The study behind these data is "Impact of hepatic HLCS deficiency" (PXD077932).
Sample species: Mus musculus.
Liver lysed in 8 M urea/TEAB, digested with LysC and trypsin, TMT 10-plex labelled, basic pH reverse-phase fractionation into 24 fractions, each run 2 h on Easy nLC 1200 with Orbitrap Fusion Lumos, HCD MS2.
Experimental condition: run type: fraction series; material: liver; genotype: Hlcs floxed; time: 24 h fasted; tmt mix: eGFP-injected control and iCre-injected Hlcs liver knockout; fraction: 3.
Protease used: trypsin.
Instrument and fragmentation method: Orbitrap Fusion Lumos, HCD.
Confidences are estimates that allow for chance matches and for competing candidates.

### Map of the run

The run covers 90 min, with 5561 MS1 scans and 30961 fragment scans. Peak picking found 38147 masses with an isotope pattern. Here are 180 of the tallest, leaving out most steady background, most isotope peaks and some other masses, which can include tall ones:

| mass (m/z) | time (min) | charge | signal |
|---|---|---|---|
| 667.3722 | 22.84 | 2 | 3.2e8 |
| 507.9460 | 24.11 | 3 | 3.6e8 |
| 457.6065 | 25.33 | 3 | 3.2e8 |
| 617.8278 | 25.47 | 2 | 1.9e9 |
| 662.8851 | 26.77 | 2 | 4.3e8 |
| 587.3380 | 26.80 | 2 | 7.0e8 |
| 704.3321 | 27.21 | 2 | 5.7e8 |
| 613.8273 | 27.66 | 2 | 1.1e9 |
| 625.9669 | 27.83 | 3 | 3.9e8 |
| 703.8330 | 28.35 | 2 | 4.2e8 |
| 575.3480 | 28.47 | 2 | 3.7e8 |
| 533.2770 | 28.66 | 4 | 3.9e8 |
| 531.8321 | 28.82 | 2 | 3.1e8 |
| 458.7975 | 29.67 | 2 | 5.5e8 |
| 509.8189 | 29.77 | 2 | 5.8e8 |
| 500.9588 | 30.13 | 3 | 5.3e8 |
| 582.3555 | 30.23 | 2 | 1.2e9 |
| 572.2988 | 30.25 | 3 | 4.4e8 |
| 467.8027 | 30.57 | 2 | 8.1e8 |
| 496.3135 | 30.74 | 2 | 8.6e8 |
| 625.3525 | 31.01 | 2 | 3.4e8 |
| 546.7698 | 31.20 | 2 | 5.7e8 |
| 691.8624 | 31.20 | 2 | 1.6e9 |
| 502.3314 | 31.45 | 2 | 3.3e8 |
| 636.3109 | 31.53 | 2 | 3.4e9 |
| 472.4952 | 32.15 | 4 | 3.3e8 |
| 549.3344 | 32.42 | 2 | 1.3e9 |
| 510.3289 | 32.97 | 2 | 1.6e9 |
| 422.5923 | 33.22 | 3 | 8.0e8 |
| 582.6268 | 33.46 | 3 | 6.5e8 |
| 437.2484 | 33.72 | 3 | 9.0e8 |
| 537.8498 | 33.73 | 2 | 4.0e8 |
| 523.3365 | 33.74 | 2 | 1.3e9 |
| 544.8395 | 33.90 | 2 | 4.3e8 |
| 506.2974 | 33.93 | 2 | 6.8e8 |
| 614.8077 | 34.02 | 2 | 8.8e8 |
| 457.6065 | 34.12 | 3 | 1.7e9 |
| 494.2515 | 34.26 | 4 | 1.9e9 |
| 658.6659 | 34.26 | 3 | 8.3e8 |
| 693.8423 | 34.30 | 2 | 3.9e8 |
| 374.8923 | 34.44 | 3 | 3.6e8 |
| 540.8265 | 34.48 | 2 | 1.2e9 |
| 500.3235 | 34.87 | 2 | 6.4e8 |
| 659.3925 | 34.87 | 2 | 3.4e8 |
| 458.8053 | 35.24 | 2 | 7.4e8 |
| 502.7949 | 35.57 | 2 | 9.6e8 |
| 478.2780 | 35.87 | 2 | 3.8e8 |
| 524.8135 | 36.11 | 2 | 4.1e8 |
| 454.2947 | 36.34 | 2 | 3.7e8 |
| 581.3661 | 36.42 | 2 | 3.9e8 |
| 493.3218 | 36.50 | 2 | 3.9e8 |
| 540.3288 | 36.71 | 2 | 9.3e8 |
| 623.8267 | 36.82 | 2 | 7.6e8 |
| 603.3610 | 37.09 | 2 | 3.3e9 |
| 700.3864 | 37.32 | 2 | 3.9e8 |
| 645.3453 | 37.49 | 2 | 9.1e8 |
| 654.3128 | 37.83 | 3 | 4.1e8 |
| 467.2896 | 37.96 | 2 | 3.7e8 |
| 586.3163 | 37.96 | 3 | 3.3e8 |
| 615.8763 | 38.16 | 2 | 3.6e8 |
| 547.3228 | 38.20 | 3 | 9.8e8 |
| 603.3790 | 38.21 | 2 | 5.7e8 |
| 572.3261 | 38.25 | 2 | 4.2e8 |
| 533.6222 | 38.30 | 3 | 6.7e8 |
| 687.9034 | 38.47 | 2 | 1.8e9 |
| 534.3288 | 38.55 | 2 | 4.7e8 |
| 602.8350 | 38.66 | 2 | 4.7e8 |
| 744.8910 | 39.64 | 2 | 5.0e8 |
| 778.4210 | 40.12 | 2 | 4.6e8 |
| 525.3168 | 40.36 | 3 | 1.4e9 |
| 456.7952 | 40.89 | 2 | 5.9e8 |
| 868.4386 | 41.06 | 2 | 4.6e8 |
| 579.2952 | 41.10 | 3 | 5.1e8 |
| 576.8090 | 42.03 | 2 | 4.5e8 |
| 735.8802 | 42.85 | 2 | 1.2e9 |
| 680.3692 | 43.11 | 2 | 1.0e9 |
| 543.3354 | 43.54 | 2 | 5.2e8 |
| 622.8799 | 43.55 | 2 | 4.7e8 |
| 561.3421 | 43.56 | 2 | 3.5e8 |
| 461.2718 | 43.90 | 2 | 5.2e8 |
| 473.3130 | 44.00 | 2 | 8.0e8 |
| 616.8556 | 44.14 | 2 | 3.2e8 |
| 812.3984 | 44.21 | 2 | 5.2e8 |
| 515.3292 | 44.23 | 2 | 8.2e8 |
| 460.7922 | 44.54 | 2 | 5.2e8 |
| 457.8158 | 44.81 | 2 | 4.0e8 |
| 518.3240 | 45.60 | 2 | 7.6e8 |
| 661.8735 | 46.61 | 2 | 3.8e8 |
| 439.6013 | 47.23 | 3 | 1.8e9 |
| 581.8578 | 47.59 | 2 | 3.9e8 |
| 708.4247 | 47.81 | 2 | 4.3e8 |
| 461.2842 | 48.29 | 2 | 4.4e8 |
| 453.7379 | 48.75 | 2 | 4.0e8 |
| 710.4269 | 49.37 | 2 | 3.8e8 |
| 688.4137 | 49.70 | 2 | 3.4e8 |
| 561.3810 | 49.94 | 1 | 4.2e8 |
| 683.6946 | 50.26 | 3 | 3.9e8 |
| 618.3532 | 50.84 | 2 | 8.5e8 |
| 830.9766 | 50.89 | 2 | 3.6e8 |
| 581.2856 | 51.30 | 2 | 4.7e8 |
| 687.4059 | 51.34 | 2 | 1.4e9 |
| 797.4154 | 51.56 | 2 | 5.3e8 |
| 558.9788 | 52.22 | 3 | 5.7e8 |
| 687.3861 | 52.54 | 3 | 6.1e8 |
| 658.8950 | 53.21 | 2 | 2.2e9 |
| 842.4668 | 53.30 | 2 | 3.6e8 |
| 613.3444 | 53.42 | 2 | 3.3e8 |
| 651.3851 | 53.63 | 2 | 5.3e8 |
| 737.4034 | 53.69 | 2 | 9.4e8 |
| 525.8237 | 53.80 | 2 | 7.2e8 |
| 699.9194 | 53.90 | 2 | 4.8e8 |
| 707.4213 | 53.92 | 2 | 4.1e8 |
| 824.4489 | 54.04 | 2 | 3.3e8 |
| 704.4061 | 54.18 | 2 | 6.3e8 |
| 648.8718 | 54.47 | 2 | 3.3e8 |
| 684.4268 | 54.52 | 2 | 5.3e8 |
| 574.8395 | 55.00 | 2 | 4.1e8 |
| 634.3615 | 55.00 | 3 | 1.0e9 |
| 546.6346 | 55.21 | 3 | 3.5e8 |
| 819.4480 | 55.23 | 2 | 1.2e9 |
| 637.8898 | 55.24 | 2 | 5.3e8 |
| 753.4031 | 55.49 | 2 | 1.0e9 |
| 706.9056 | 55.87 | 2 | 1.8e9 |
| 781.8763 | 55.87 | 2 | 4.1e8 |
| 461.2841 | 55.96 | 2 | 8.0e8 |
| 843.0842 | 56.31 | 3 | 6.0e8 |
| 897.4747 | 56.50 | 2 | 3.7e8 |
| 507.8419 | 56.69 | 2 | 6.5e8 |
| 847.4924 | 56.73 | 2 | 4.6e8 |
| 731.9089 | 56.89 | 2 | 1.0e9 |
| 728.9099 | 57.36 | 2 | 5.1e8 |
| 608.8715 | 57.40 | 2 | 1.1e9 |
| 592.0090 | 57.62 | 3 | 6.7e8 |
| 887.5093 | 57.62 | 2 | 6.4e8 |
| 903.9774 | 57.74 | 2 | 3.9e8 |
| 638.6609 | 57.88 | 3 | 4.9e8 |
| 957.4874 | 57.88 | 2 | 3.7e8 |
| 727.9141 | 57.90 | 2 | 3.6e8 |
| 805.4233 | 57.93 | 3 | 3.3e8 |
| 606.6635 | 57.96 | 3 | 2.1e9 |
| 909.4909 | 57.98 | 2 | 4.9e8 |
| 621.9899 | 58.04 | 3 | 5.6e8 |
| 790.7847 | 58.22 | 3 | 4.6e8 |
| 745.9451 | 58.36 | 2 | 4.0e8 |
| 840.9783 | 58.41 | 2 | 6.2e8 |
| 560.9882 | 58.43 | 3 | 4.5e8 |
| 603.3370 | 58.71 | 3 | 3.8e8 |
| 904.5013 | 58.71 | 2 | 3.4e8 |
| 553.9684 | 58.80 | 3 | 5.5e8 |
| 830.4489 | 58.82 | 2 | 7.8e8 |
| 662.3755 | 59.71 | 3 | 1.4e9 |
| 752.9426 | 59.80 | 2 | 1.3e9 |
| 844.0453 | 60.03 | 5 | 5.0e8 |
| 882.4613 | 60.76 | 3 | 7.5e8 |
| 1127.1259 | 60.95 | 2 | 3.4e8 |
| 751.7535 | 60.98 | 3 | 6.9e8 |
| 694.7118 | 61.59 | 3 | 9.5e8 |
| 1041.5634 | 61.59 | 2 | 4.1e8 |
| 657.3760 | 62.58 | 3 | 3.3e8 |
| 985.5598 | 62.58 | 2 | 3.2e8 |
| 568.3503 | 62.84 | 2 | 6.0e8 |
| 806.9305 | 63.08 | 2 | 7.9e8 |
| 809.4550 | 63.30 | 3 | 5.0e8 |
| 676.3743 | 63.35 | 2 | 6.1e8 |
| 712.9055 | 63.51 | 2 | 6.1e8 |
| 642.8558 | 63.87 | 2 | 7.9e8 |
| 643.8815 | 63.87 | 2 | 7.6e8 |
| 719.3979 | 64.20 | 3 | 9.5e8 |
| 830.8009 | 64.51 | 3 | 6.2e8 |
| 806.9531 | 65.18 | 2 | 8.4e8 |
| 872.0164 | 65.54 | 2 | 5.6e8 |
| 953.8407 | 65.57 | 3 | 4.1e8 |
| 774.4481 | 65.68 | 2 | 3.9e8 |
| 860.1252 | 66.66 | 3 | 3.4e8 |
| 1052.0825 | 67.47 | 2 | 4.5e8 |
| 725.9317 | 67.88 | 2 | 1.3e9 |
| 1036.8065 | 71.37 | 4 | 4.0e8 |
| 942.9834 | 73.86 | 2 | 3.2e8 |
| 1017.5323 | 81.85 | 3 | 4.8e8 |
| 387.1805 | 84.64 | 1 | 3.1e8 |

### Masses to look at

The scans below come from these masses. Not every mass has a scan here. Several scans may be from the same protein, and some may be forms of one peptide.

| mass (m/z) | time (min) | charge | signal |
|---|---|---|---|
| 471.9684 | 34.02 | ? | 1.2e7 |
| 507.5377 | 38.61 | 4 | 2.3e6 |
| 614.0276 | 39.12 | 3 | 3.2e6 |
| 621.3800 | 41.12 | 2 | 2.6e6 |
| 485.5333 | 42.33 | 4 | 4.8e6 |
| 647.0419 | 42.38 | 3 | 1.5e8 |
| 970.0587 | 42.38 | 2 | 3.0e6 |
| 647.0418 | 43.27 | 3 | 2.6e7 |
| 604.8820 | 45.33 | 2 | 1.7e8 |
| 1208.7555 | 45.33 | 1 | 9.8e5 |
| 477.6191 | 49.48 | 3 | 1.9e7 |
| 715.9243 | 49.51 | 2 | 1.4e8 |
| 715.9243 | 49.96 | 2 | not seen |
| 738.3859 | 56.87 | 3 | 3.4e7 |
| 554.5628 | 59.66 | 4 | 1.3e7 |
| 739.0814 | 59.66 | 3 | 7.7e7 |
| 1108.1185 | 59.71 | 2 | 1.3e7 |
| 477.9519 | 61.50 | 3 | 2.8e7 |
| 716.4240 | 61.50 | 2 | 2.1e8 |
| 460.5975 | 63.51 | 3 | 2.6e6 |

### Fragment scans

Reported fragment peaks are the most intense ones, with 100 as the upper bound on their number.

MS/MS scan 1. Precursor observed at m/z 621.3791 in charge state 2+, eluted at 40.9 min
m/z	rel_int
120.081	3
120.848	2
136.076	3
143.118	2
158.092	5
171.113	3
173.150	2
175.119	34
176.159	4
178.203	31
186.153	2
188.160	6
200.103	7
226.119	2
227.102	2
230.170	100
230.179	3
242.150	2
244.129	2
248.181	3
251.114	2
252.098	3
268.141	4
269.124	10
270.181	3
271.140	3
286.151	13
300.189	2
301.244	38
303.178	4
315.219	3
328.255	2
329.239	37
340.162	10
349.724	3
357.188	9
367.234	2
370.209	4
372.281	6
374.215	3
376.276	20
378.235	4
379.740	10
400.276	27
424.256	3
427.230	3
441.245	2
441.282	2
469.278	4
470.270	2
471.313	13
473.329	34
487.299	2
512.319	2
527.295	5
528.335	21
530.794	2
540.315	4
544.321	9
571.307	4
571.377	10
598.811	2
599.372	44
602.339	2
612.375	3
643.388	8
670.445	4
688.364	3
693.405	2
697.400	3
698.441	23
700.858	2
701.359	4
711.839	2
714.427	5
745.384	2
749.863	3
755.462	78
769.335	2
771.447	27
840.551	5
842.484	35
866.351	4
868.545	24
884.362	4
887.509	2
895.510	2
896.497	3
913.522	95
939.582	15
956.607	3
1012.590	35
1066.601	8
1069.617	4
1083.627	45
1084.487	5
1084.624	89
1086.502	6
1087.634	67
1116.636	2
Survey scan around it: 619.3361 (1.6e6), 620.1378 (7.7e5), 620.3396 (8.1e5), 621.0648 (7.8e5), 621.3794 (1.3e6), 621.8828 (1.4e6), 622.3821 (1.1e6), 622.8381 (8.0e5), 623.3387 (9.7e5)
Peptide: [+229.1629]-VAAGAVGLAQR - confident
Source protein: Medium-chain specific acyl-CoA dehydrogenase, mitochondrial (Acadm, P45952)
Interpreted peaks: 143.118 (AV-CO internal) | 158.092 (y1-NH3) | 171.113 (AV internal) | 175.119 (y1) | 200.103 (AQ internal) | 230.170 (whole tag) | 242.150 (GLA internal) | 270.181 (VGL internal) | 271.140 (AAGA internal) | 286.151 (y2-NH3) | 301.244 (a1) | 303.178 (y2) | 329.239 (b1) | 357.188 (y3-NH3) | 370.209 (GLAQ internal) | 372.281 (a2) | 374.215 (y3) | 400.276 (b2) | 470.270 (y4-NH3) | 471.313 (b3) | 487.299 (y4) | 527.295 (y5-NH3) | 528.335 (b4) | 544.321 (y5) | 571.377 (a5) | 599.372 (b5) | 612.375 (parent-H2O^2) | 643.388 (y6) | 670.445 (a6) | 697.400 (y7-NH3) | 698.441 (b6) | 714.427 (y7) | 755.462 (b7) | 771.447 (y8) | 840.551 (a8) | 842.484 (y9) | 868.545 (b8) | 896.497 (y10-NH3) | 913.522 (y10) | 939.582 (b9)

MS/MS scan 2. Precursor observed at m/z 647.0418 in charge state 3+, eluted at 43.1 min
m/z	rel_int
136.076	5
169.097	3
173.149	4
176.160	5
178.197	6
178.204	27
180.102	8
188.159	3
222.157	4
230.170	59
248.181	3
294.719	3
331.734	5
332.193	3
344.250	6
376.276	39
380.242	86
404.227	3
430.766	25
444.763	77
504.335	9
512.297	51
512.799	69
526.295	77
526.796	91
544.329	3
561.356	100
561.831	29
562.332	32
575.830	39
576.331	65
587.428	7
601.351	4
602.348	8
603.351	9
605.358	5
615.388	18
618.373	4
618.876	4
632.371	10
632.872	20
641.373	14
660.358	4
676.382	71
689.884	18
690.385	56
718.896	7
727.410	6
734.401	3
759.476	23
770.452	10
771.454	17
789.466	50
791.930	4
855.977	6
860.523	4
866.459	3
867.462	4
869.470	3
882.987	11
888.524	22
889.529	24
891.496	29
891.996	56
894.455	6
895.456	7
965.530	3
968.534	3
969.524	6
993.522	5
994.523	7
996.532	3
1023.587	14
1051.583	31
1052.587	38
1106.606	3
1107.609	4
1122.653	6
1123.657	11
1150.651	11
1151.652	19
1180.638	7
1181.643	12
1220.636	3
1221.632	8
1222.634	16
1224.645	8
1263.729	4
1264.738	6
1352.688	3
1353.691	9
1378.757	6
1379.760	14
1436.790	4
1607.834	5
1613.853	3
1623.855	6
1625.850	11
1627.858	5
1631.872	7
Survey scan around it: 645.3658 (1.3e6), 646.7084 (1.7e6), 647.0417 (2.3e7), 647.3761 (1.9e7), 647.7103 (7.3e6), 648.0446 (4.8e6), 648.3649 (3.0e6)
Peptide: [+229.1629]-K[+229.1629]GDEYVIN[+0.9840]GQK[+229.1629] - confident
Source protein: Medium-chain specific acyl-CoA dehydrogenase, mitochondrial (Acadm, P45952)
Interpreted peaks: 136.076 (immonium Y) | 230.170 (whole tag) | 376.276 (y1) | 380.242 (b3^2) | 444.763 (b4^2) | 504.335 (y2) | 526.295 (b5^2) | 526.796 (b5^2 M+1) | 544.329 (y3-NH3) | 561.356 (y3) | 575.830 (b6^2) | 587.428 (b1) | 632.371 (b7^2) | 676.382 (y4) | 689.884 (b8^2) | 759.476 (b3) | 789.466 (y5) | 860.523 (a4) | 888.524 (b4) | 889.529 (b4 M+1) | 1023.587 (a5) | 1051.583 (b5) | 1052.587 (b5 M+1) | 1122.653 (a6) | 1150.651 (b6) | 1180.638 (y8) | 1263.729 (b7) | 1352.688 (y10) | 1378.757 (b8)

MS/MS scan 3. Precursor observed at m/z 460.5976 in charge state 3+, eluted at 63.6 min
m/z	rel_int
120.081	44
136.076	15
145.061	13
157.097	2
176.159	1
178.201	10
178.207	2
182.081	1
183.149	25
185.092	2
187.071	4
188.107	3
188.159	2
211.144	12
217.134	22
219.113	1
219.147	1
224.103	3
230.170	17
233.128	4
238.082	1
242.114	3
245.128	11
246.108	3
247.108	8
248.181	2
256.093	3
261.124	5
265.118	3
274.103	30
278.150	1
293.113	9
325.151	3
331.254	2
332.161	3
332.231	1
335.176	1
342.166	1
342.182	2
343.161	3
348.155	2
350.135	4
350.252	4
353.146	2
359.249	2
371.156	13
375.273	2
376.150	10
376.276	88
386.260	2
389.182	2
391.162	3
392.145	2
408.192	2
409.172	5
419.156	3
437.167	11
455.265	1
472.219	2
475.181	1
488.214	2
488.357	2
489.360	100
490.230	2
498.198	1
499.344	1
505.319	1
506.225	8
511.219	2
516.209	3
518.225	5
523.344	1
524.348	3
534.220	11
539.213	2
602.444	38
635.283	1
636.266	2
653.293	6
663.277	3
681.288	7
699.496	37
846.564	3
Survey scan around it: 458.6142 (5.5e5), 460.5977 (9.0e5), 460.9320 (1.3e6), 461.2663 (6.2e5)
Peptide: SGEYPFPLIK[+229.1629] - confident
Source protein: Medium-chain specific acyl-CoA dehydrogenase, mitochondrial (Acadm, P45952)
Interpreted peaks: 120.081 (immonium F) | 136.076 (immonium Y) | 145.061 (b2) | 183.149 (PL-CO internal) | 187.071 (GE internal) | 211.144 (PL internal) | 217.134 (PF-CO internal) | 230.170 (whole tag) | 233.128 (YP-CO internal) | 245.128 (PF internal) | 246.108 (a3) | 256.093 (b3-H2O) | 261.124 (YP internal) | 265.118 (EY-CO internal) | 274.103 (b3) | 293.113 (EY internal) | 342.182 (PFP internal) | 350.135 (GEY internal) | 350.252 (y4^2) | 359.249 (y1-NH3) | 376.276 (y1) | 408.192 (YPF internal) | 409.172 (a4) | 419.156 (b4-H2O) | 437.167 (b4) | 455.265 (PFPL internal) | 489.360 (y2) | 506.225 (a5) | 516.209 (b5-H2O) | 534.220 (b5) | 602.444 (y3) | 653.293 (a6) | 663.277 (b6-H2O) | 681.288 (b6) | 699.496 (y4) | 846.564 (y5)

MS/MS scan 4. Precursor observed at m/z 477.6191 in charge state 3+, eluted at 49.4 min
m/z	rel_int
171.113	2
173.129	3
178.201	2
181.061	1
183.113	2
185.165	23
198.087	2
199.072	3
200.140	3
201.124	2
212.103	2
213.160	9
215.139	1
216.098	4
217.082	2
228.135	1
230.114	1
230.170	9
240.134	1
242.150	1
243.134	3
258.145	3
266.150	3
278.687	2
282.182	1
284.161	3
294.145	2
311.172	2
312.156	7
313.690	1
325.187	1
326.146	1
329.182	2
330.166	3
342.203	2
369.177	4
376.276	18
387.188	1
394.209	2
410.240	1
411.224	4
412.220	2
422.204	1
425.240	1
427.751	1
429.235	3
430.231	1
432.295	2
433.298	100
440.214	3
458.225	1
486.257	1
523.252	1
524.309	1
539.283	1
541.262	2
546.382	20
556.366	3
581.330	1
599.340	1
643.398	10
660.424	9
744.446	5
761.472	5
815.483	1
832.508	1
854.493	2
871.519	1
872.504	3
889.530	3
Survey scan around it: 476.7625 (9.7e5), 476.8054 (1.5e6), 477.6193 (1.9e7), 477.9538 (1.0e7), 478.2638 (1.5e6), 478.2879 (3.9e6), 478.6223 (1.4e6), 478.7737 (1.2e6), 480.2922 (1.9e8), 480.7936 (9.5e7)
Peptide: VIESLGATNLGK[+229.1629] - confident
Source protein: Glycine N-acyltransferase-like protein Keg1 (Keg1, Q9DCY0)
Interpreted peaks: 171.113 (LG internal) | 173.129 (SL-CO internal) | 183.113 (SL-H2O internal) | 185.165 (a2) | 198.087 (TN-H2O internal) | 199.072 (ES-H2O internal) | 200.140 (NL-CO internal) | 201.124 (SL internal) | 212.103 (GAT-H2O internal) | 213.160 (b2) | 215.139 (IE-CO internal) | 216.098 (TN internal) | 217.082 (ES internal) | 228.135 (NL internal) | 230.114 (GAT internal) | 230.170 (whole tag) | 240.134 (SLG-H2O internal) | 242.150 (LGA internal) | 243.134 (IE internal) | 258.145 (SLG internal) | 311.172 (TNL-H2O internal) | 312.156 (IES-H2O internal) | 329.182 (TNL internal) | 330.166 (IES internal) | 342.203 (b3) | 376.276 (y1) | 387.188 (ESLG internal) | 411.224 (b4-H2O) | 429.235 (b4) | 433.298 (y2) | 524.309 (b5-H2O) | 546.382 (y3) | 581.330 (b6-H2O) | 599.340 (b6) | 643.398 (y4-NH3) | 660.424 (y4) | 744.446 (y5-NH3) | 761.472 (y5) | 815.483 (y6-NH3) | 832.508 (y6) | 871.519 (y7-H2O) | 872.504 (y7-NH3) | 889.530 (y7)

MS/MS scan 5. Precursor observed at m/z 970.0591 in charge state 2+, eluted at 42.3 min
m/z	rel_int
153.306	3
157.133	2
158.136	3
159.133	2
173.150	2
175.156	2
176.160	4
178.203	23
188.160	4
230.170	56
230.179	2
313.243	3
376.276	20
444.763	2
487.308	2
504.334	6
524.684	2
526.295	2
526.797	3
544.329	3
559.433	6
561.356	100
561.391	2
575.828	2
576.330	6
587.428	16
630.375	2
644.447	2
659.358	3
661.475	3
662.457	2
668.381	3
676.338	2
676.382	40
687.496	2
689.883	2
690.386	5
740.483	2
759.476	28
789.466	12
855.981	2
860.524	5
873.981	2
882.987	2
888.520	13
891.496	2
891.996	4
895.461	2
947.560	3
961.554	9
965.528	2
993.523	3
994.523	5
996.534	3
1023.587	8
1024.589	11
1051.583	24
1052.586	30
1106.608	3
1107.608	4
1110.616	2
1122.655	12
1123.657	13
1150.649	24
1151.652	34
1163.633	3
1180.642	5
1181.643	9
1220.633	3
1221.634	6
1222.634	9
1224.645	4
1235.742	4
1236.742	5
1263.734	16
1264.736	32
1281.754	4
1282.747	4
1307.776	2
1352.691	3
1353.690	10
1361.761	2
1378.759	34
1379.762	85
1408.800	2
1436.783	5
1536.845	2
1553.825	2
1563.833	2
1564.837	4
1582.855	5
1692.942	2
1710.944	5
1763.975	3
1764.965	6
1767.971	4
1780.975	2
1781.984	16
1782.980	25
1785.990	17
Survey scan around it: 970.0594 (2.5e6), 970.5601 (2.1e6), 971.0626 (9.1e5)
The same neutral mass as scan 2, in a different charge state. The peaks in common include scan 2's b8^2, y1, y2, y3, y4, y5, y8 and y10.
Peptide: [+229.1629]-K[+229.1629]GDEYVIN[+0.9840]GQK[+229.1629] - confident
Source protein: Medium-chain specific acyl-CoA dehydrogenase, mitochondrial (Acadm, P45952)
Interpreted peaks: 230.170 (whole tag) | 376.276 (y1) | 487.308 (y2-NH3) | 504.334 (y2) | 526.295 (b5^2) | 544.329 (y3-NH3) | 559.433 (a1) | 561.356 (y3) | 575.828 (b6^2) | 587.428 (b1) | 644.447 (b2) | 659.358 (y4-NH3) | 676.382 (y4) | 689.883 (b8^2) | 759.476 (b3) | 789.466 (y5) | 860.524 (a4) | 888.520 (b4) | 961.554 (parent-NH3^2) | 1023.587 (a5) | 1051.583 (b5) | 1052.586 (b5 M+1) | 1122.655 (a6) | 1123.657 (a6 M+1) | 1150.649 (b6) | 1180.642 (y8) | 1235.742 (a7) | 1236.742 (a7 M+1) | 1263.734 (b7) | 1352.691 (y10) | 1378.759 (b8) | 1563.833 (b10)

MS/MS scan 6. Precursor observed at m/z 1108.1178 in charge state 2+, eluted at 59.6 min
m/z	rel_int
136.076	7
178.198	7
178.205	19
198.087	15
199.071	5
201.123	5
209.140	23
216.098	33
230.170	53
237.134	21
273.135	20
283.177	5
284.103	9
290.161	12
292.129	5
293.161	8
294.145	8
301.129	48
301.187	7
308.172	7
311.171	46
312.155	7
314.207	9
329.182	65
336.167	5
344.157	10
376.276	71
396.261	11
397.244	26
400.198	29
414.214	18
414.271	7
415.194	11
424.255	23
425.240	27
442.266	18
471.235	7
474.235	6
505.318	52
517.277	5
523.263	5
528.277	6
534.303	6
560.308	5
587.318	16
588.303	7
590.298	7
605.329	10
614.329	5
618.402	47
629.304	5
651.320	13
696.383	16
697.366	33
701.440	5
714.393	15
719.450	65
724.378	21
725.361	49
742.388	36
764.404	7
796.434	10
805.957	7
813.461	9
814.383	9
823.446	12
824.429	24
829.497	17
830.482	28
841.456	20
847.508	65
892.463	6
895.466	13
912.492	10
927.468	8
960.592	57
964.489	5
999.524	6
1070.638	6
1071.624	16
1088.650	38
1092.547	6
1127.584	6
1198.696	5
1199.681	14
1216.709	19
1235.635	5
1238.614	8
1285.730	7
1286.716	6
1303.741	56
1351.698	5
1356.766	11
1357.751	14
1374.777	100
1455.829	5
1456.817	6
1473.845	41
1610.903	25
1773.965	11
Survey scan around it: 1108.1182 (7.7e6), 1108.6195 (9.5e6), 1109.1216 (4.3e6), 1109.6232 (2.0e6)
Peptide: QSLIYHVASQQIQTLEK[+229.1629] - confident
Source protein: Glycine N-acyltransferase-like protein Keg1 (Keg1, Q9DCY0)
Interpreted peaks: 136.076 (immonium Y) | 198.087 (b2-H2O) | 199.071 (b2-NH3) | 201.123 (SL internal) | 209.140 (HV-CO internal) | 216.098 (b2) | 230.170 (whole tag) | 237.134 (HV internal) | 273.135 (YH-CO internal) | 301.129 (YH internal) | 301.187 (a3) | 308.172 (HVA internal) | 311.171 (b3-H2O) | 312.155 (b3-NH3) | 314.207 (SLI internal) | 329.182 (b3) | 344.157 (SQQ internal) | 376.276 (y1) | 400.198 (YHV internal) | 414.214 (IYH internal) | 414.271 (a4) | 415.194 (ASQQ internal) | 424.255 (b4-H2O) | 425.240 (b4-NH3) | 442.266 (b4) | 471.235 (YHVA internal) | 505.318 (y2) | 587.318 (b5-H2O) | 588.303 (b5-NH3) | 605.329 (b5) | 618.402 (y3) | 701.440 (y4-H2O) | 714.393 (a6) | 719.450 (y4) | 724.378 (b6-H2O) | 725.361 (b6-NH3) | 742.388 (b6) | 805.957 (y12^2) | 813.461 (a7) | 823.446 (b7-H2O) | 824.429 (b7-NH3) | 829.497 (y5-H2O) | 830.482 (y5-NH3) | 841.456 (b7) | 847.508 (y5) | 895.466 (b8-NH3) | 912.492 (b8) | 960.592 (y6) | 999.524 (b9) | 1070.638 (y7-H2O) | 1071.624 (y7-NH3) | 1088.650 (y7) | 1127.584 (b10) | 1198.696 (y8-H2O) | 1199.681 (y8-NH3) | 1216.709 (y8) | 1238.614 (b11-NH3) | 1285.730 (y9-H2O) | 1286.716 (y9-NH3) | 1303.741 (y9) | 1351.698 (b12-NH3) | 1356.766 (y10-H2O) | 1357.751 (y10-NH3) | 1374.777 (y10) | 1455.829 (y11-H2O) | 1456.817 (y11-NH3) | 1473.845 (y11) | 1610.903 (y12) | 1773.965 (y13)

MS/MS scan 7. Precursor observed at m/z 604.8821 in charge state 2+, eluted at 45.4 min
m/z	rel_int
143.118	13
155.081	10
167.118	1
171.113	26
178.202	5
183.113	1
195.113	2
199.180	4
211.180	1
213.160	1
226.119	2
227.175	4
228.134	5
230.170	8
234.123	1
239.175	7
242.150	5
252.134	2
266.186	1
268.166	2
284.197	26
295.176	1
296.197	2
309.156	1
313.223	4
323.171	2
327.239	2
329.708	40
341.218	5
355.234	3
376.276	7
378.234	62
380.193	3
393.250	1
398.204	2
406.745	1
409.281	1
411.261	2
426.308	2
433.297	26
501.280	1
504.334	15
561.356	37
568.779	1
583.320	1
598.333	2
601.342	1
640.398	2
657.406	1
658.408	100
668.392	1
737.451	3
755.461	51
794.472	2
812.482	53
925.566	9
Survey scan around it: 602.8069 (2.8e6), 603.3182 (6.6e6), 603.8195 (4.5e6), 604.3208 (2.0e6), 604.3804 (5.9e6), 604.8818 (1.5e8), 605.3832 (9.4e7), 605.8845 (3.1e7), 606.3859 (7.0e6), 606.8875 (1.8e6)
Peptide: AVLLGPPGAGK[+229.1629] - confident
Source protein: Adenylate kinase 2, mitochondrial (Ak2, Q9WTP6)
Interpreted peaks: 143.118 (a2) | 155.081 (GP internal) | 167.118 (PP-CO internal) | 171.113 (b2) | 195.113 (PP internal) | 199.180 (LL-CO internal) | 213.160 (VL internal) | 226.119 (PGA internal) | 227.175 (LL internal) | 230.170 (whole tag) | 252.134 (GPP internal) | 266.186 (b3-H2O) | 268.166 (LGP internal) | 284.197 (b3) | 309.156 (GPPG internal) | 323.171 (PPGA internal) | 329.708 (y5^2) | 376.276 (y1) | 378.234 (y6^2) | 380.193 (PPGAG internal) | 406.745 (y7^2) | 433.297 (y2) | 504.334 (y3) | 561.356 (y4) | 658.408 (y5) | 755.461 (y6) | 812.482 (y7) | 925.566 (y8)

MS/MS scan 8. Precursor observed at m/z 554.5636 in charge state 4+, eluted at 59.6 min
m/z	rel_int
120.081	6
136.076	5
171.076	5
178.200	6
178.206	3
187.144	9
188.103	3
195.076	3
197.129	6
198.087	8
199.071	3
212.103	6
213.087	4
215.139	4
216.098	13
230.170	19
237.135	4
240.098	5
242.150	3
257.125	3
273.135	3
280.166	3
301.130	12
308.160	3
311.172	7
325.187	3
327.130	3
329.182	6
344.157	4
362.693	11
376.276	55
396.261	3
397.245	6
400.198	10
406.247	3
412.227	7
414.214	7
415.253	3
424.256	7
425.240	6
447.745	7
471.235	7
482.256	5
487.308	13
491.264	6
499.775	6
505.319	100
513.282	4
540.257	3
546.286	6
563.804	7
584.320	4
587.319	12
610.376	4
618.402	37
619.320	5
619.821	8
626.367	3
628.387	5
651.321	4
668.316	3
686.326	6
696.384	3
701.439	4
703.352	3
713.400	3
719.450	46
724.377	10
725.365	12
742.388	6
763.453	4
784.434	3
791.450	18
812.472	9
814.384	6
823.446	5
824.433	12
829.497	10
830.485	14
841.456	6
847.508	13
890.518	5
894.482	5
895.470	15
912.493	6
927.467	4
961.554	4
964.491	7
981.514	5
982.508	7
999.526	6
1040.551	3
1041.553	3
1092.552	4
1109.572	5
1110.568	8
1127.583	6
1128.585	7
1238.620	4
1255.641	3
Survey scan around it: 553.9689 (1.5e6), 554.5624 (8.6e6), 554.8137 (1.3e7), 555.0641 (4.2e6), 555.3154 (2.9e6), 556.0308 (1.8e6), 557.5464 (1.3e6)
Same neutral mass as scan 6, in a different charge state and at about the same time. Recurring here: scan 6's b8, b9, b10, y1, y2, y3, y4 and y5.
Peptide: QSLIYHVASQQIQTLEK[+229.1629] - confident
Source protein: Glycine N-acyltransferase-like protein Keg1 (Keg1, Q9DCY0)
Interpreted peaks: 136.076 (immonium Y) | 187.144 (TL-CO internal) | 188.103 (a2) | 197.129 (TL-H2O internal) | 198.087 (b2-H2O) | 199.071 (b2-NH3) | 215.139 (TL internal) | 216.098 (b2) | 230.170 (whole tag) | 237.135 (HV internal) | 242.150 (QI internal) | 257.125 (QQ internal) | 273.135 (YH-CO internal) | 301.130 (YH internal) | 311.172 (b3-H2O) | 329.182 (b3) | 344.157 (SQQ internal) | 362.693 (b6-H2O^2) | 376.276 (y1) | 400.198 (YHV internal) | 412.227 (b7-H2O^2) | 414.214 (IYH internal) | 415.253 (y5-H2O^2) | 424.256 (y5^2) | 425.240 (b4-NH3) | 447.745 (b8-H2O^2) | 471.235 (YHVA internal) | 487.308 (y2-H2O) | 491.264 (b9-H2O^2) | 505.319 (y2) | 513.282 (IYHV internal) | 587.319 (b5-H2O) | 618.402 (y3) | 619.320 (b11-H2O^2) | 619.821 (b11-H2O^2 M+1) | 701.439 (y4-H2O) | 719.450 (y4) | 724.377 (b6-H2O) | 725.365 (b6-NH3) | 742.388 (b6) | 823.446 (b7-H2O) | 824.433 (b7-NH3) | 829.497 (y5-H2O) | 830.485 (y5-NH3) | 841.456 (b7) | 847.508 (y5) | 894.482 (b8-H2O) | 895.470 (b8-NH3) | 912.493 (b8) | 981.514 (b9-H2O) | 982.508 (b9-NH3) | 999.526 (b9) | 1109.572 (b10-H2O) | 1110.568 (b10-NH3) | 1127.583 (b10) | 1128.585 (b10 M+1) | 1238.620 (b11-NH3) | 1255.641 (b11)

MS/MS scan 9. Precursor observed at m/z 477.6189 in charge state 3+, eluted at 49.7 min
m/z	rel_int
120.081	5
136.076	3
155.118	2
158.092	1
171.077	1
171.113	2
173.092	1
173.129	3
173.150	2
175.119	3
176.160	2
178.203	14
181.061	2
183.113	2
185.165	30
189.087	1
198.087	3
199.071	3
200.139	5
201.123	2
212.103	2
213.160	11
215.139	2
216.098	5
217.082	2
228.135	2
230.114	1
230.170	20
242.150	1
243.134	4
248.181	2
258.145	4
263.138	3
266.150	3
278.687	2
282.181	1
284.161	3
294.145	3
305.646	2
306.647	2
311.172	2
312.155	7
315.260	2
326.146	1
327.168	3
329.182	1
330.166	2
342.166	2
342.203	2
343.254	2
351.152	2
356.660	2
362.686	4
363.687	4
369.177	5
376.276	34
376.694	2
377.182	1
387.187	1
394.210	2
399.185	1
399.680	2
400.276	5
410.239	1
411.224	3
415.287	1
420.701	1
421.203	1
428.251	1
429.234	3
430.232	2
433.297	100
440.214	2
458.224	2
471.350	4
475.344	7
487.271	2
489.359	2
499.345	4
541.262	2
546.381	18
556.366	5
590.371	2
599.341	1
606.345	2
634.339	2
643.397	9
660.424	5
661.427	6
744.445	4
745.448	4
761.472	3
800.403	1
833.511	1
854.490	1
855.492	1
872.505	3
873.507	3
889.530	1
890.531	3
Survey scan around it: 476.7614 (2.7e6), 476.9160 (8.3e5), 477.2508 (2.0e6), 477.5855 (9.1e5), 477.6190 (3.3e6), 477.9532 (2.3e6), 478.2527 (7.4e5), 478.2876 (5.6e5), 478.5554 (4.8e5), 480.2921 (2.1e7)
Same precursor as scan 4 and at about the same time. Shared peaks include that scan's b4, b6, y1, y2, y3, y4, y5 and y7.
Peptide: VIESLGATNLGK[+229.1629] - confident
Source protein: Glycine N-acyltransferase-like protein Keg1 (Keg1, Q9DCY0)
Interpreted peaks: 171.113 (LG internal) | 173.092 (AT internal) | 173.129 (SL-CO internal) | 183.113 (SL-H2O internal) | 185.165 (a2) | 189.087 (ES-CO internal) | 198.087 (TN-H2O internal) | 199.071 (ES-H2O internal) | 200.139 (NL-CO internal) | 201.123 (SL internal) | 212.103 (GAT-H2O internal) | 213.160 (b2) | 215.139 (IE-CO internal) | 216.098 (TN internal) | 217.082 (ES internal) | 228.135 (NL internal) | 230.114 (GAT internal) | 230.170 (whole tag) | 242.150 (LGA internal) | 243.134 (IE internal) | 258.145 (SLG internal) | 311.172 (TNL-H2O internal) | 312.155 (IES-H2O internal) | 329.182 (TNL internal) | 330.166 (IES internal) | 342.203 (b3) | 376.276 (y1) | 387.187 (ESLG internal) | 411.224 (b4-H2O) | 415.287 (y2-H2O) | 429.234 (b4) | 433.297 (y2) | 546.381 (y3) | 599.341 (b6) | 643.397 (y4-NH3) | 660.424 (y4) | 744.445 (y5-NH3) | 761.472 (y5) | 872.505 (y7-NH3) | 889.530 (y7)

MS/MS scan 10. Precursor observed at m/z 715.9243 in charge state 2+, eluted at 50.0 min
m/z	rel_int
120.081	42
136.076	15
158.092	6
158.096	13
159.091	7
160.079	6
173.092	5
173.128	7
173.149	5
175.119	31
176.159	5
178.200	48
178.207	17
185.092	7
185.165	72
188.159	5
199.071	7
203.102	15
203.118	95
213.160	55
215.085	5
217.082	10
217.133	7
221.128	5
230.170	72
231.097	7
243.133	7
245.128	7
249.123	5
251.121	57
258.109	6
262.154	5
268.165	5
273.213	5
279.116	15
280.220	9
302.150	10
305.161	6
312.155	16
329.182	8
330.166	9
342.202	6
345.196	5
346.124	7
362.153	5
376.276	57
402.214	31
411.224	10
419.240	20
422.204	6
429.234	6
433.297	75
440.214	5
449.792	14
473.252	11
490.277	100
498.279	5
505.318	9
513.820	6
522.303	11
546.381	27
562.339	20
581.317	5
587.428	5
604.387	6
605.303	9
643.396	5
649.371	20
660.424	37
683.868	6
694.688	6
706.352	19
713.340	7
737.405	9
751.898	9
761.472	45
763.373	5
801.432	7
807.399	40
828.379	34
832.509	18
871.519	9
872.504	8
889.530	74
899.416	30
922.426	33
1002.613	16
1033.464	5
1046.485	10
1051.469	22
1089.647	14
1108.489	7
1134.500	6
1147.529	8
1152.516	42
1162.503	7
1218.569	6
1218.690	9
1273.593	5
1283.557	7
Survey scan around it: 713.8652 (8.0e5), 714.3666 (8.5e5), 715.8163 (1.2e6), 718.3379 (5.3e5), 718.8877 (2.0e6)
Same neutral mass as scan 9, at another charge and at about the same time. The peaks in common include that scan's b3, b4, y1, y2, y3, y4, y5 and y7.
Peptide: VIESLGATNLGK[+229.1629] - confident
Source protein: Glycine N-acyltransferase-like protein Keg1 (Keg1, Q9DCY0)
Interpreted peaks: 185.165 (a2) | 213.160 (b2) | 230.170 (whole tag) | 312.155 (IES-H2O internal) | 329.182 (TNL internal) | 330.166 (IES internal) | 342.202 (b3) | 376.276 (y1) | 411.224 (b4-H2O) | 429.234 (b4) | 433.297 (y2) | 546.381 (y3) | 643.396 (y4-NH3) | 660.424 (y4) | 761.472 (y5) | 832.509 (y6) | 871.519 (y7-H2O) | 872.504 (y7-NH3) | 889.530 (y7) | 1002.613 (y8) | 1089.647 (y9) | 1218.690 (y10)

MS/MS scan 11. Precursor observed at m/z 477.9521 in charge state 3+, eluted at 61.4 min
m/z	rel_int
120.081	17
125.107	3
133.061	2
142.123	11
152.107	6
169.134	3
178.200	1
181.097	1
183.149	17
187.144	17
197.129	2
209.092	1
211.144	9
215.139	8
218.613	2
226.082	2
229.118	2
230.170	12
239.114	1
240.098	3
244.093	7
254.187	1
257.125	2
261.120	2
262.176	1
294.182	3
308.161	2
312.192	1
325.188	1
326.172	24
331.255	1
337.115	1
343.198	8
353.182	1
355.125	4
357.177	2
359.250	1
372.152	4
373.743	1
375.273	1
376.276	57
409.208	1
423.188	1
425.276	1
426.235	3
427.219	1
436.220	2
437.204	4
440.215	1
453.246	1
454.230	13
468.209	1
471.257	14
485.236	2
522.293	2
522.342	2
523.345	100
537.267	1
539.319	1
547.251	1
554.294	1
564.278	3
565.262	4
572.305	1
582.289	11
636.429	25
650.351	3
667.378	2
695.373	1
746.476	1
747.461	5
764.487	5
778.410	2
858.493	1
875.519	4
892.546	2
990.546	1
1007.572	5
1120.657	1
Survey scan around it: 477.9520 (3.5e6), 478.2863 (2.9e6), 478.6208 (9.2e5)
Peptide: LTPLDQQLFK[+229.1629] - confident
Source protein: Glycine N-acyltransferase-like protein Keg1 (Keg1, Q9DCY0)
Interpreted peaks: 120.081 (immonium F) | 183.149 (PL-CO internal) | 187.144 (a2) | 197.129 (b2-H2O) | 211.144 (PL internal) | 215.139 (b2) | 229.118 (LD internal) | 230.170 (whole tag) | 244.093 (DQ internal) | 257.125 (QQ internal) | 262.176 (y2^2) | 294.182 (b3-H2O) | 312.192 (b3) | 326.172 (PLD internal) | 357.177 (LDQ internal) | 359.250 (y1-NH3) | 372.152 (DQQ internal) | 376.276 (y1) | 425.276 (b4) | 427.219 (TPLD internal) | 454.230 (PLDQ internal) | 485.236 (LDQQ internal) | 522.293 (b5-H2O) | 523.345 (y2) | 582.289 (PLDQQ internal) | 636.429 (y3) | 650.351 (b6-H2O) | 695.373 (PLDQQL internal) | 746.476 (y4-H2O) | 747.461 (y4-NH3) | 764.487 (y4) | 778.410 (b7-H2O) | 875.519 (y5-NH3) | 892.546 (y5) | 990.546 (y6-NH3) | 1007.572 (y6) | 1120.657 (y7)

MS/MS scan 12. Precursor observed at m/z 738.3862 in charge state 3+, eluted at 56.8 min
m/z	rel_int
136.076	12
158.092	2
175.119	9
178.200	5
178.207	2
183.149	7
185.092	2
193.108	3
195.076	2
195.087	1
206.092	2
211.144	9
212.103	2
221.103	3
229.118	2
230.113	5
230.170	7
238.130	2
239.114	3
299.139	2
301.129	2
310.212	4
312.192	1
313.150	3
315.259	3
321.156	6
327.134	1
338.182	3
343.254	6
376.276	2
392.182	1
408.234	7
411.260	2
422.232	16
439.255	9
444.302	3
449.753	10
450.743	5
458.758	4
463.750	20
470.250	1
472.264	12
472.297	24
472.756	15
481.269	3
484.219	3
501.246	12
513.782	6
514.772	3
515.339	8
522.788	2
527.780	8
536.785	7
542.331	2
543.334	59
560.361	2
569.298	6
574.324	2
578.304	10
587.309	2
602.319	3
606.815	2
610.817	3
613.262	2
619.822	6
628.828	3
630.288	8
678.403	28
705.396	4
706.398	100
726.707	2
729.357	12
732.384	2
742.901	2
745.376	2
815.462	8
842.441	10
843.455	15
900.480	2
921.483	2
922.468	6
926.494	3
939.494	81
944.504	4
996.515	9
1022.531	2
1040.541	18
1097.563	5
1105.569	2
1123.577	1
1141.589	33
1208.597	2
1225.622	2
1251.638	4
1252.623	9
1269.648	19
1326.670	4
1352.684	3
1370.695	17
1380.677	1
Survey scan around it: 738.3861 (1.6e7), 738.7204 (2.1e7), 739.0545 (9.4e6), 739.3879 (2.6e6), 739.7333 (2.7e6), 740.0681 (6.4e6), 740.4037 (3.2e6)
Peptide: [+229.1629]-LEAYHTQTTPLVEYYR - confident
Source protein: Adenylate kinase 2, mitochondrial (Ak2, Q9WTP6)
Interpreted peaks: 136.076 (immonium Y) | 158.092 (y1-NH3) | 175.119 (y1) | 183.149 (PL-CO internal) | 211.144 (PL internal) | 212.103 (TQ-H2O internal) | 221.103 (HT-H2O internal) | 229.118 (VE internal) | 230.113 (TQ internal) | 230.170 (whole tag) | 239.114 (HT internal) | 299.139 (YY-CO internal) | 301.129 (YH internal) | 310.212 (PLV internal) | 312.192 (TPL internal) | 315.259 (a1) | 321.156 (y2-NH3) | 327.134 (YY internal) | 338.182 (y2) | 343.254 (b1) | 392.182 (VEY internal) | 411.260 (TPLV internal) | 422.232 (b5^2) | 439.255 (PLVE internal) | 444.302 (a2) | 463.750 (b6-H2O^2) | 470.250 (y7^2) | 472.297 (b2) | 472.756 (b6^2) | 484.219 (y3-NH3) | 501.246 (y3) | 515.339 (a3) | 527.780 (b7-H2O^2) | 536.785 (b7^2) | 543.334 (b3) | 578.304 (b8-H2O^2) | 587.309 (b8^2) | 602.319 (PLVEY internal) | 613.262 (y4-NH3) | 628.828 (b9-H2O^2) | 630.288 (y4) | 678.403 (a4) | 706.398 (b4) | 729.357 (y5) | 732.384 (parent-H2O^3) | 742.901 (b11^2) | 745.376 (y12-H2O^2) | 815.462 (a5) | 842.441 (y6) | 843.455 (b5) | 921.483 (y7-H2O) | 922.468 (y7-NH3) | 926.494 (b6-H2O) | 939.494 (y7) | 944.504 (b6) | 1022.531 (y8-H2O) | 1040.541 (y8) | 1123.577 (y9-H2O) | 1141.589 (y9) | 1251.638 (y10-H2O) | 1252.623 (y10-NH3) | 1269.648 (y10) | 1352.684 (y11-H2O) | 1370.695 (y11)

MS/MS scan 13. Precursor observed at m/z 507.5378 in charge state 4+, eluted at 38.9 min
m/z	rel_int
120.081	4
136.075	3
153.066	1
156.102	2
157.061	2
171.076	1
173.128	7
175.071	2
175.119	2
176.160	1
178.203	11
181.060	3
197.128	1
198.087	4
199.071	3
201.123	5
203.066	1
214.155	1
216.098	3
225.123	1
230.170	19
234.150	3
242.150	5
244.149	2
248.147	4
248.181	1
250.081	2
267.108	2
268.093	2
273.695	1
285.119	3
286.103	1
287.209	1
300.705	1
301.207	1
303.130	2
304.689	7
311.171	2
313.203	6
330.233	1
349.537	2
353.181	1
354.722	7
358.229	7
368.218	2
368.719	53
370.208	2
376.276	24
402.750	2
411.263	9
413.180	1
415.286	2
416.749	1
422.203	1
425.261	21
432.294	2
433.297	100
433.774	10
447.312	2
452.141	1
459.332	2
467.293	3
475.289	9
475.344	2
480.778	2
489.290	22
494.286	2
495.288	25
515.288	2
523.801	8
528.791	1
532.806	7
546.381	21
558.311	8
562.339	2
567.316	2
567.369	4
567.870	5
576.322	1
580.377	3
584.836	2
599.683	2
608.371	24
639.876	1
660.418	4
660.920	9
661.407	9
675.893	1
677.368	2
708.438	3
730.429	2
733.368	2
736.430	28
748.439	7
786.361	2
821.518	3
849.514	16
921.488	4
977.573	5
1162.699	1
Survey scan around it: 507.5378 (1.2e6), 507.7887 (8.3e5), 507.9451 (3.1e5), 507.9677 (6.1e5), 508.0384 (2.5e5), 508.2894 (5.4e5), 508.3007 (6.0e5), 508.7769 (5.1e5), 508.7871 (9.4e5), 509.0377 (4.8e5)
Peptide: [+229.1629]-QHLQIQSSQSDLGK[+229.1629] - confident
Source protein: Glycine N-acyltransferase-like protein Keg1 (Keg1, Q9DCY0)
Interpreted peaks: 157.061 (SS-H2O internal) | 175.071 (SS internal) | 198.087 (QS-H2O internal) | 203.066 (SD internal) | 214.155 (LQ-CO internal) | 216.098 (QS internal) | 230.170 (whole tag) | 242.150 (LQ internal) | 248.147 (b2^2) | 273.695 (y3^2) | 285.119 (QSS-H2O internal) | 303.130 (QSS internal) | 304.689 (b3^2) | 330.233 (a1) | 358.229 (b1) | 368.719 (b4^2) | 370.208 (QIQ internal) | 376.276 (y1) | 415.286 (y2-H2O) | 416.749 (b5-NH3^2) | 425.261 (b5^2) | 433.297 (y2) | 467.293 (a2) | 480.778 (b6-NH3^2) | 489.290 (b6^2) | 495.288 (b2) | 523.801 (b7-H2O^2) | 532.806 (b7^2) | 546.381 (y3) | 567.316 (b8-H2O^2) | 576.322 (b8^2) | 580.377 (a3) | 608.371 (b3) | 661.407 (y4) | 708.438 (a4) | 730.429 (y5-H2O) | 736.430 (b4) | 748.439 (y5) | 821.518 (a5) | 849.514 (b5) | 977.573 (b6)

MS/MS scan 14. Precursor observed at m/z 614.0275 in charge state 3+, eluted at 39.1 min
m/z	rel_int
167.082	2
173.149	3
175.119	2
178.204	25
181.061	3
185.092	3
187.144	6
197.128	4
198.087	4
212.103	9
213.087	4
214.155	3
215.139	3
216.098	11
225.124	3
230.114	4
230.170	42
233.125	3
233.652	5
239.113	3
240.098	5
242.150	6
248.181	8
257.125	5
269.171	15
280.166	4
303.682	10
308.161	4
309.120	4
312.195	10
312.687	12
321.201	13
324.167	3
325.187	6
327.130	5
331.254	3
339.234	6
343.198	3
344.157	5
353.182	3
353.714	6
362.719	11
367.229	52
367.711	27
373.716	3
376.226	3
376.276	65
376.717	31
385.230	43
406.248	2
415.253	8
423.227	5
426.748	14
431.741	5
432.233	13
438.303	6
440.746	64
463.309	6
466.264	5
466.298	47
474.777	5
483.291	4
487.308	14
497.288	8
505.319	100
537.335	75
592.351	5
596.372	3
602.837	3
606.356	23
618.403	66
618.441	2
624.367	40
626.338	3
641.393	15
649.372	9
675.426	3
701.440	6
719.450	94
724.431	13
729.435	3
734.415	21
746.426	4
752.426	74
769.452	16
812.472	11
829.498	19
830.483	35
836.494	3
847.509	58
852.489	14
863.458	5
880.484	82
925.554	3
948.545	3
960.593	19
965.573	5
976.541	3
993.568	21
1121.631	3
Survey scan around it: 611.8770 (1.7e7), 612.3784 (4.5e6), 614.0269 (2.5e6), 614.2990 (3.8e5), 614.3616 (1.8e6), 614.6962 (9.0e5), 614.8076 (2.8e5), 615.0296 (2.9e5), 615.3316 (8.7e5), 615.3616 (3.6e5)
Against scan 6, this peptide measures about 375.16 Da lighter. Recurring here: that scan's y1, y2, y3, y4, y5 and y6. Moved by the same mass: that scan's b6 to 367.229 (b1 here), b7 to 466.298 (b2 here), b8 to 537.335 (b3 here), b9 to 624.367 (b4 here), b10 to 752.426 (b5 here).
Peptide: [+229.1629]-HVASQQIQTLEK[+229.1629] - confident
Source protein: Glycine N-acyltransferase-like protein Keg1 (Keg1, Q9DCY0)
Interpreted peaks: 187.144 (TL-CO internal) | 197.128 (TL-H2O internal) | 198.087 (SQ-H2O internal) | 212.103 (QT-H2O internal) | 214.155 (QI-CO internal) | 215.139 (TL internal) | 216.098 (SQ internal) | 230.114 (QT internal) | 230.170 (whole tag) | 233.652 (b2^2) | 242.150 (QI internal) | 257.125 (QQ internal) | 269.171 (b3^2) | 303.682 (b4-H2O^2) | 312.687 (b4^2) | 325.187 (IQT-H2O internal) | 339.234 (a1) | 343.198 (IQT internal) | 344.157 (SQQ internal) | 367.229 (b1) | 367.711 (b5-H2O^2) | 376.276 (y1) | 376.717 (b5^2) | 415.253 (y5-H2O^2) | 431.741 (b6-H2O^2) | 432.233 (b6-NH3^2) | 438.303 (a2) | 440.746 (b6^2) | 466.298 (b2) | 487.308 (y2-H2O) | 497.288 (b7^2) | 505.319 (y2) | 537.335 (b3) | 596.372 (a4) | 602.837 (b9-H2O^2) | 606.356 (b4-H2O) | 618.403 (y3) | 624.367 (b4) | 701.440 (y4-H2O) | 719.450 (y4) | 724.431 (a5) | 734.415 (b5-H2O) | 752.426 (b5) | 829.498 (y5-H2O) | 830.483 (y5-NH3) | 847.509 (y5) | 852.489 (a6) | 863.458 (b6-NH3) | 880.484 (b6) | 960.593 (y6) | 965.573 (a7) | 976.541 (b7-NH3) | 993.568 (b7) | 1121.631 (b8)

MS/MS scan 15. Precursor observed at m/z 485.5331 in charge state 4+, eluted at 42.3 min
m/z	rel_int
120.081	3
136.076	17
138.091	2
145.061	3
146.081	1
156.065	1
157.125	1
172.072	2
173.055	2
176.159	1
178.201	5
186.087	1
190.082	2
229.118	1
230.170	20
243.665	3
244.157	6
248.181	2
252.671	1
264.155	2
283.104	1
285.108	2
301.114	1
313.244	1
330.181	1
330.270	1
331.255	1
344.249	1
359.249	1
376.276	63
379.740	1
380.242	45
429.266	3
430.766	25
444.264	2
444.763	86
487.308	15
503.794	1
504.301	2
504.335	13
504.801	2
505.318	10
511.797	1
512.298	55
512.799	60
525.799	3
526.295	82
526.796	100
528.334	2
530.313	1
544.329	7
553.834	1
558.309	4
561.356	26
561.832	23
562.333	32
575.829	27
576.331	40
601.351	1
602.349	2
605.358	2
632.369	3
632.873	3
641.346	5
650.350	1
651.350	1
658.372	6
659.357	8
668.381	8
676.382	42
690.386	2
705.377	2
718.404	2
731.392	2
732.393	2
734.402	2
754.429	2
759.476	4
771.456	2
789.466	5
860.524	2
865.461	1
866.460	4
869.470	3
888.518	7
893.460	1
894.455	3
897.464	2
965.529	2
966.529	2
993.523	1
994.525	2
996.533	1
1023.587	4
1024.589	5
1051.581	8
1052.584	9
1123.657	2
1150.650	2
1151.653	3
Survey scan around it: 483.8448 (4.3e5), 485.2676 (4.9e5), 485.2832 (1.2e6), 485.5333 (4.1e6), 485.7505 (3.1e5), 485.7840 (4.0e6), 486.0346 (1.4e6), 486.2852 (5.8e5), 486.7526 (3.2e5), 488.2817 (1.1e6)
The same neutral mass as scan 2, in a different charge state. Recurring here: that scan's b6, b6^2, b7^2, y1, y2, y3, y4 and y5.
Peptide: [+229.1629]-K[+229.1629]GDEYVIN[+0.9840]GQK[+229.1629] - confident
Source protein: Medium-chain specific acyl-CoA dehydrogenase, mitochondrial (Acadm, P45952)
Interpreted peaks: 136.076 (immonium Y) | 145.061 (GD-CO internal) | 173.055 (GD internal) | 186.087 (GQ internal) | 229.118 (IN[+0.9840] internal) | 230.170 (whole tag) | 244.157 (y2-NH3^2) | 252.671 (y2^2) | 301.114 (N[+0.9840]GQ internal) | 330.181 (y4-NH3^2) | 359.249 (y1-NH3) | 376.276 (y1) | 380.242 (b3^2) | 444.763 (b4^2) | 487.308 (y2-NH3) | 504.335 (y2) | 526.295 (b5^2) | 526.796 (b5^2 M+1) | 544.329 (y3-NH3) | 561.356 (y3) | 575.829 (b6^2) | 632.369 (b7^2) | 632.873 (b7^2 M+1) | 658.372 (y4-H2O) | 659.357 (y4-NH3) | 676.382 (y4) | 759.476 (b3) | 789.466 (y5) | 860.524 (a4) | 888.518 (b4) | 1023.587 (a5) | 1051.581 (b5) | 1052.584 (b5 M+1) | 1150.650 (b6)

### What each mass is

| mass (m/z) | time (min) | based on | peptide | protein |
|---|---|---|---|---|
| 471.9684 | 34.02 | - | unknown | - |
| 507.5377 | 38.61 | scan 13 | [+229.1629]-QHLQIQSSQSDLGK[+229.1629] | Keg1 |
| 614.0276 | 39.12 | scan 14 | [+229.1629]-HVASQQIQTLEK[+229.1629] | Keg1 |
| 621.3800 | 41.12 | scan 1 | [+229.1629]-VAAGAVGLAQR | Acadm |
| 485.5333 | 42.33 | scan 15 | [+229.1629]-K[+229.1629]GDEYVIN[+0.9840]GQK[+229.1629] | Acadm |
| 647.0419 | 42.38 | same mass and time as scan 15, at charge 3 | [+229.1629]-K[+229.1629]GDEYVIN[+0.9840]GQK[+229.1629] | Acadm |
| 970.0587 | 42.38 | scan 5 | [+229.1629]-K[+229.1629]GDEYVIN[+0.9840]GQK[+229.1629] | Acadm |
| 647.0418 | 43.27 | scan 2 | [+229.1629]-K[+229.1629]GDEYVIN[+0.9840]GQK[+229.1629] | Acadm |
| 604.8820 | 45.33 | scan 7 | AVLLGPPGAGK[+229.1629] | Ak2 |
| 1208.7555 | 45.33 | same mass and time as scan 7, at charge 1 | AVLLGPPGAGK[+229.1629] | Ak2 |
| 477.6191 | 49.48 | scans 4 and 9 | VIESLGATNLGK[+229.1629] | Keg1 |
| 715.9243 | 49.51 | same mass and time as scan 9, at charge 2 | VIESLGATNLGK[+229.1629] | Keg1 |
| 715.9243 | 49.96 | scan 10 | VIESLGATNLGK[+229.1629] | Keg1 |
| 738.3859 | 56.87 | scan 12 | [+229.1629]-LEAYHTQTTPLVEYYR | Ak2 |
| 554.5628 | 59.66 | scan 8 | QSLIYHVASQQIQTLEK[+229.1629] | Keg1 |
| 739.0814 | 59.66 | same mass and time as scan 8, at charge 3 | QSLIYHVASQQIQTLEK[+229.1629] | Keg1 |
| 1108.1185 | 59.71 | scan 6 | QSLIYHVASQQIQTLEK[+229.1629] | Keg1 |
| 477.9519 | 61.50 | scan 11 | LTPLDQQLFK[+229.1629] | Keg1 |
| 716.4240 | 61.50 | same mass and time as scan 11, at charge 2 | LTPLDQQLFK[+229.1629] | Keg1 |
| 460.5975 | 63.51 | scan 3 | SGEYPFPLIK[+229.1629] | Acadm |

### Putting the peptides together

- Scans 1, 2, 3, 5 and 15: 3 peptides of Medium-chain specific acyl-CoA dehydrogenase, mitochondrial (Acadm, P45952). These scans cover residues 70-79, 179-189 and 284-294 of its 421 residues.
- Scans 4, 6, 8, 9, 10, 11, 13 and 14: 5 peptides of Glycine N-acyltransferase-like protein Keg1 (Keg1, Q9DCY0). These scans cover residues 99-124, 159-168 and 239-255 of its 295 residues.
- Scans 7 and 12: 2 peptides of Adenylate kinase 2, mitochondrial (Ak2, Q9WTP6). These scans cover residues 18-28 and 187-202 of its 239 residues.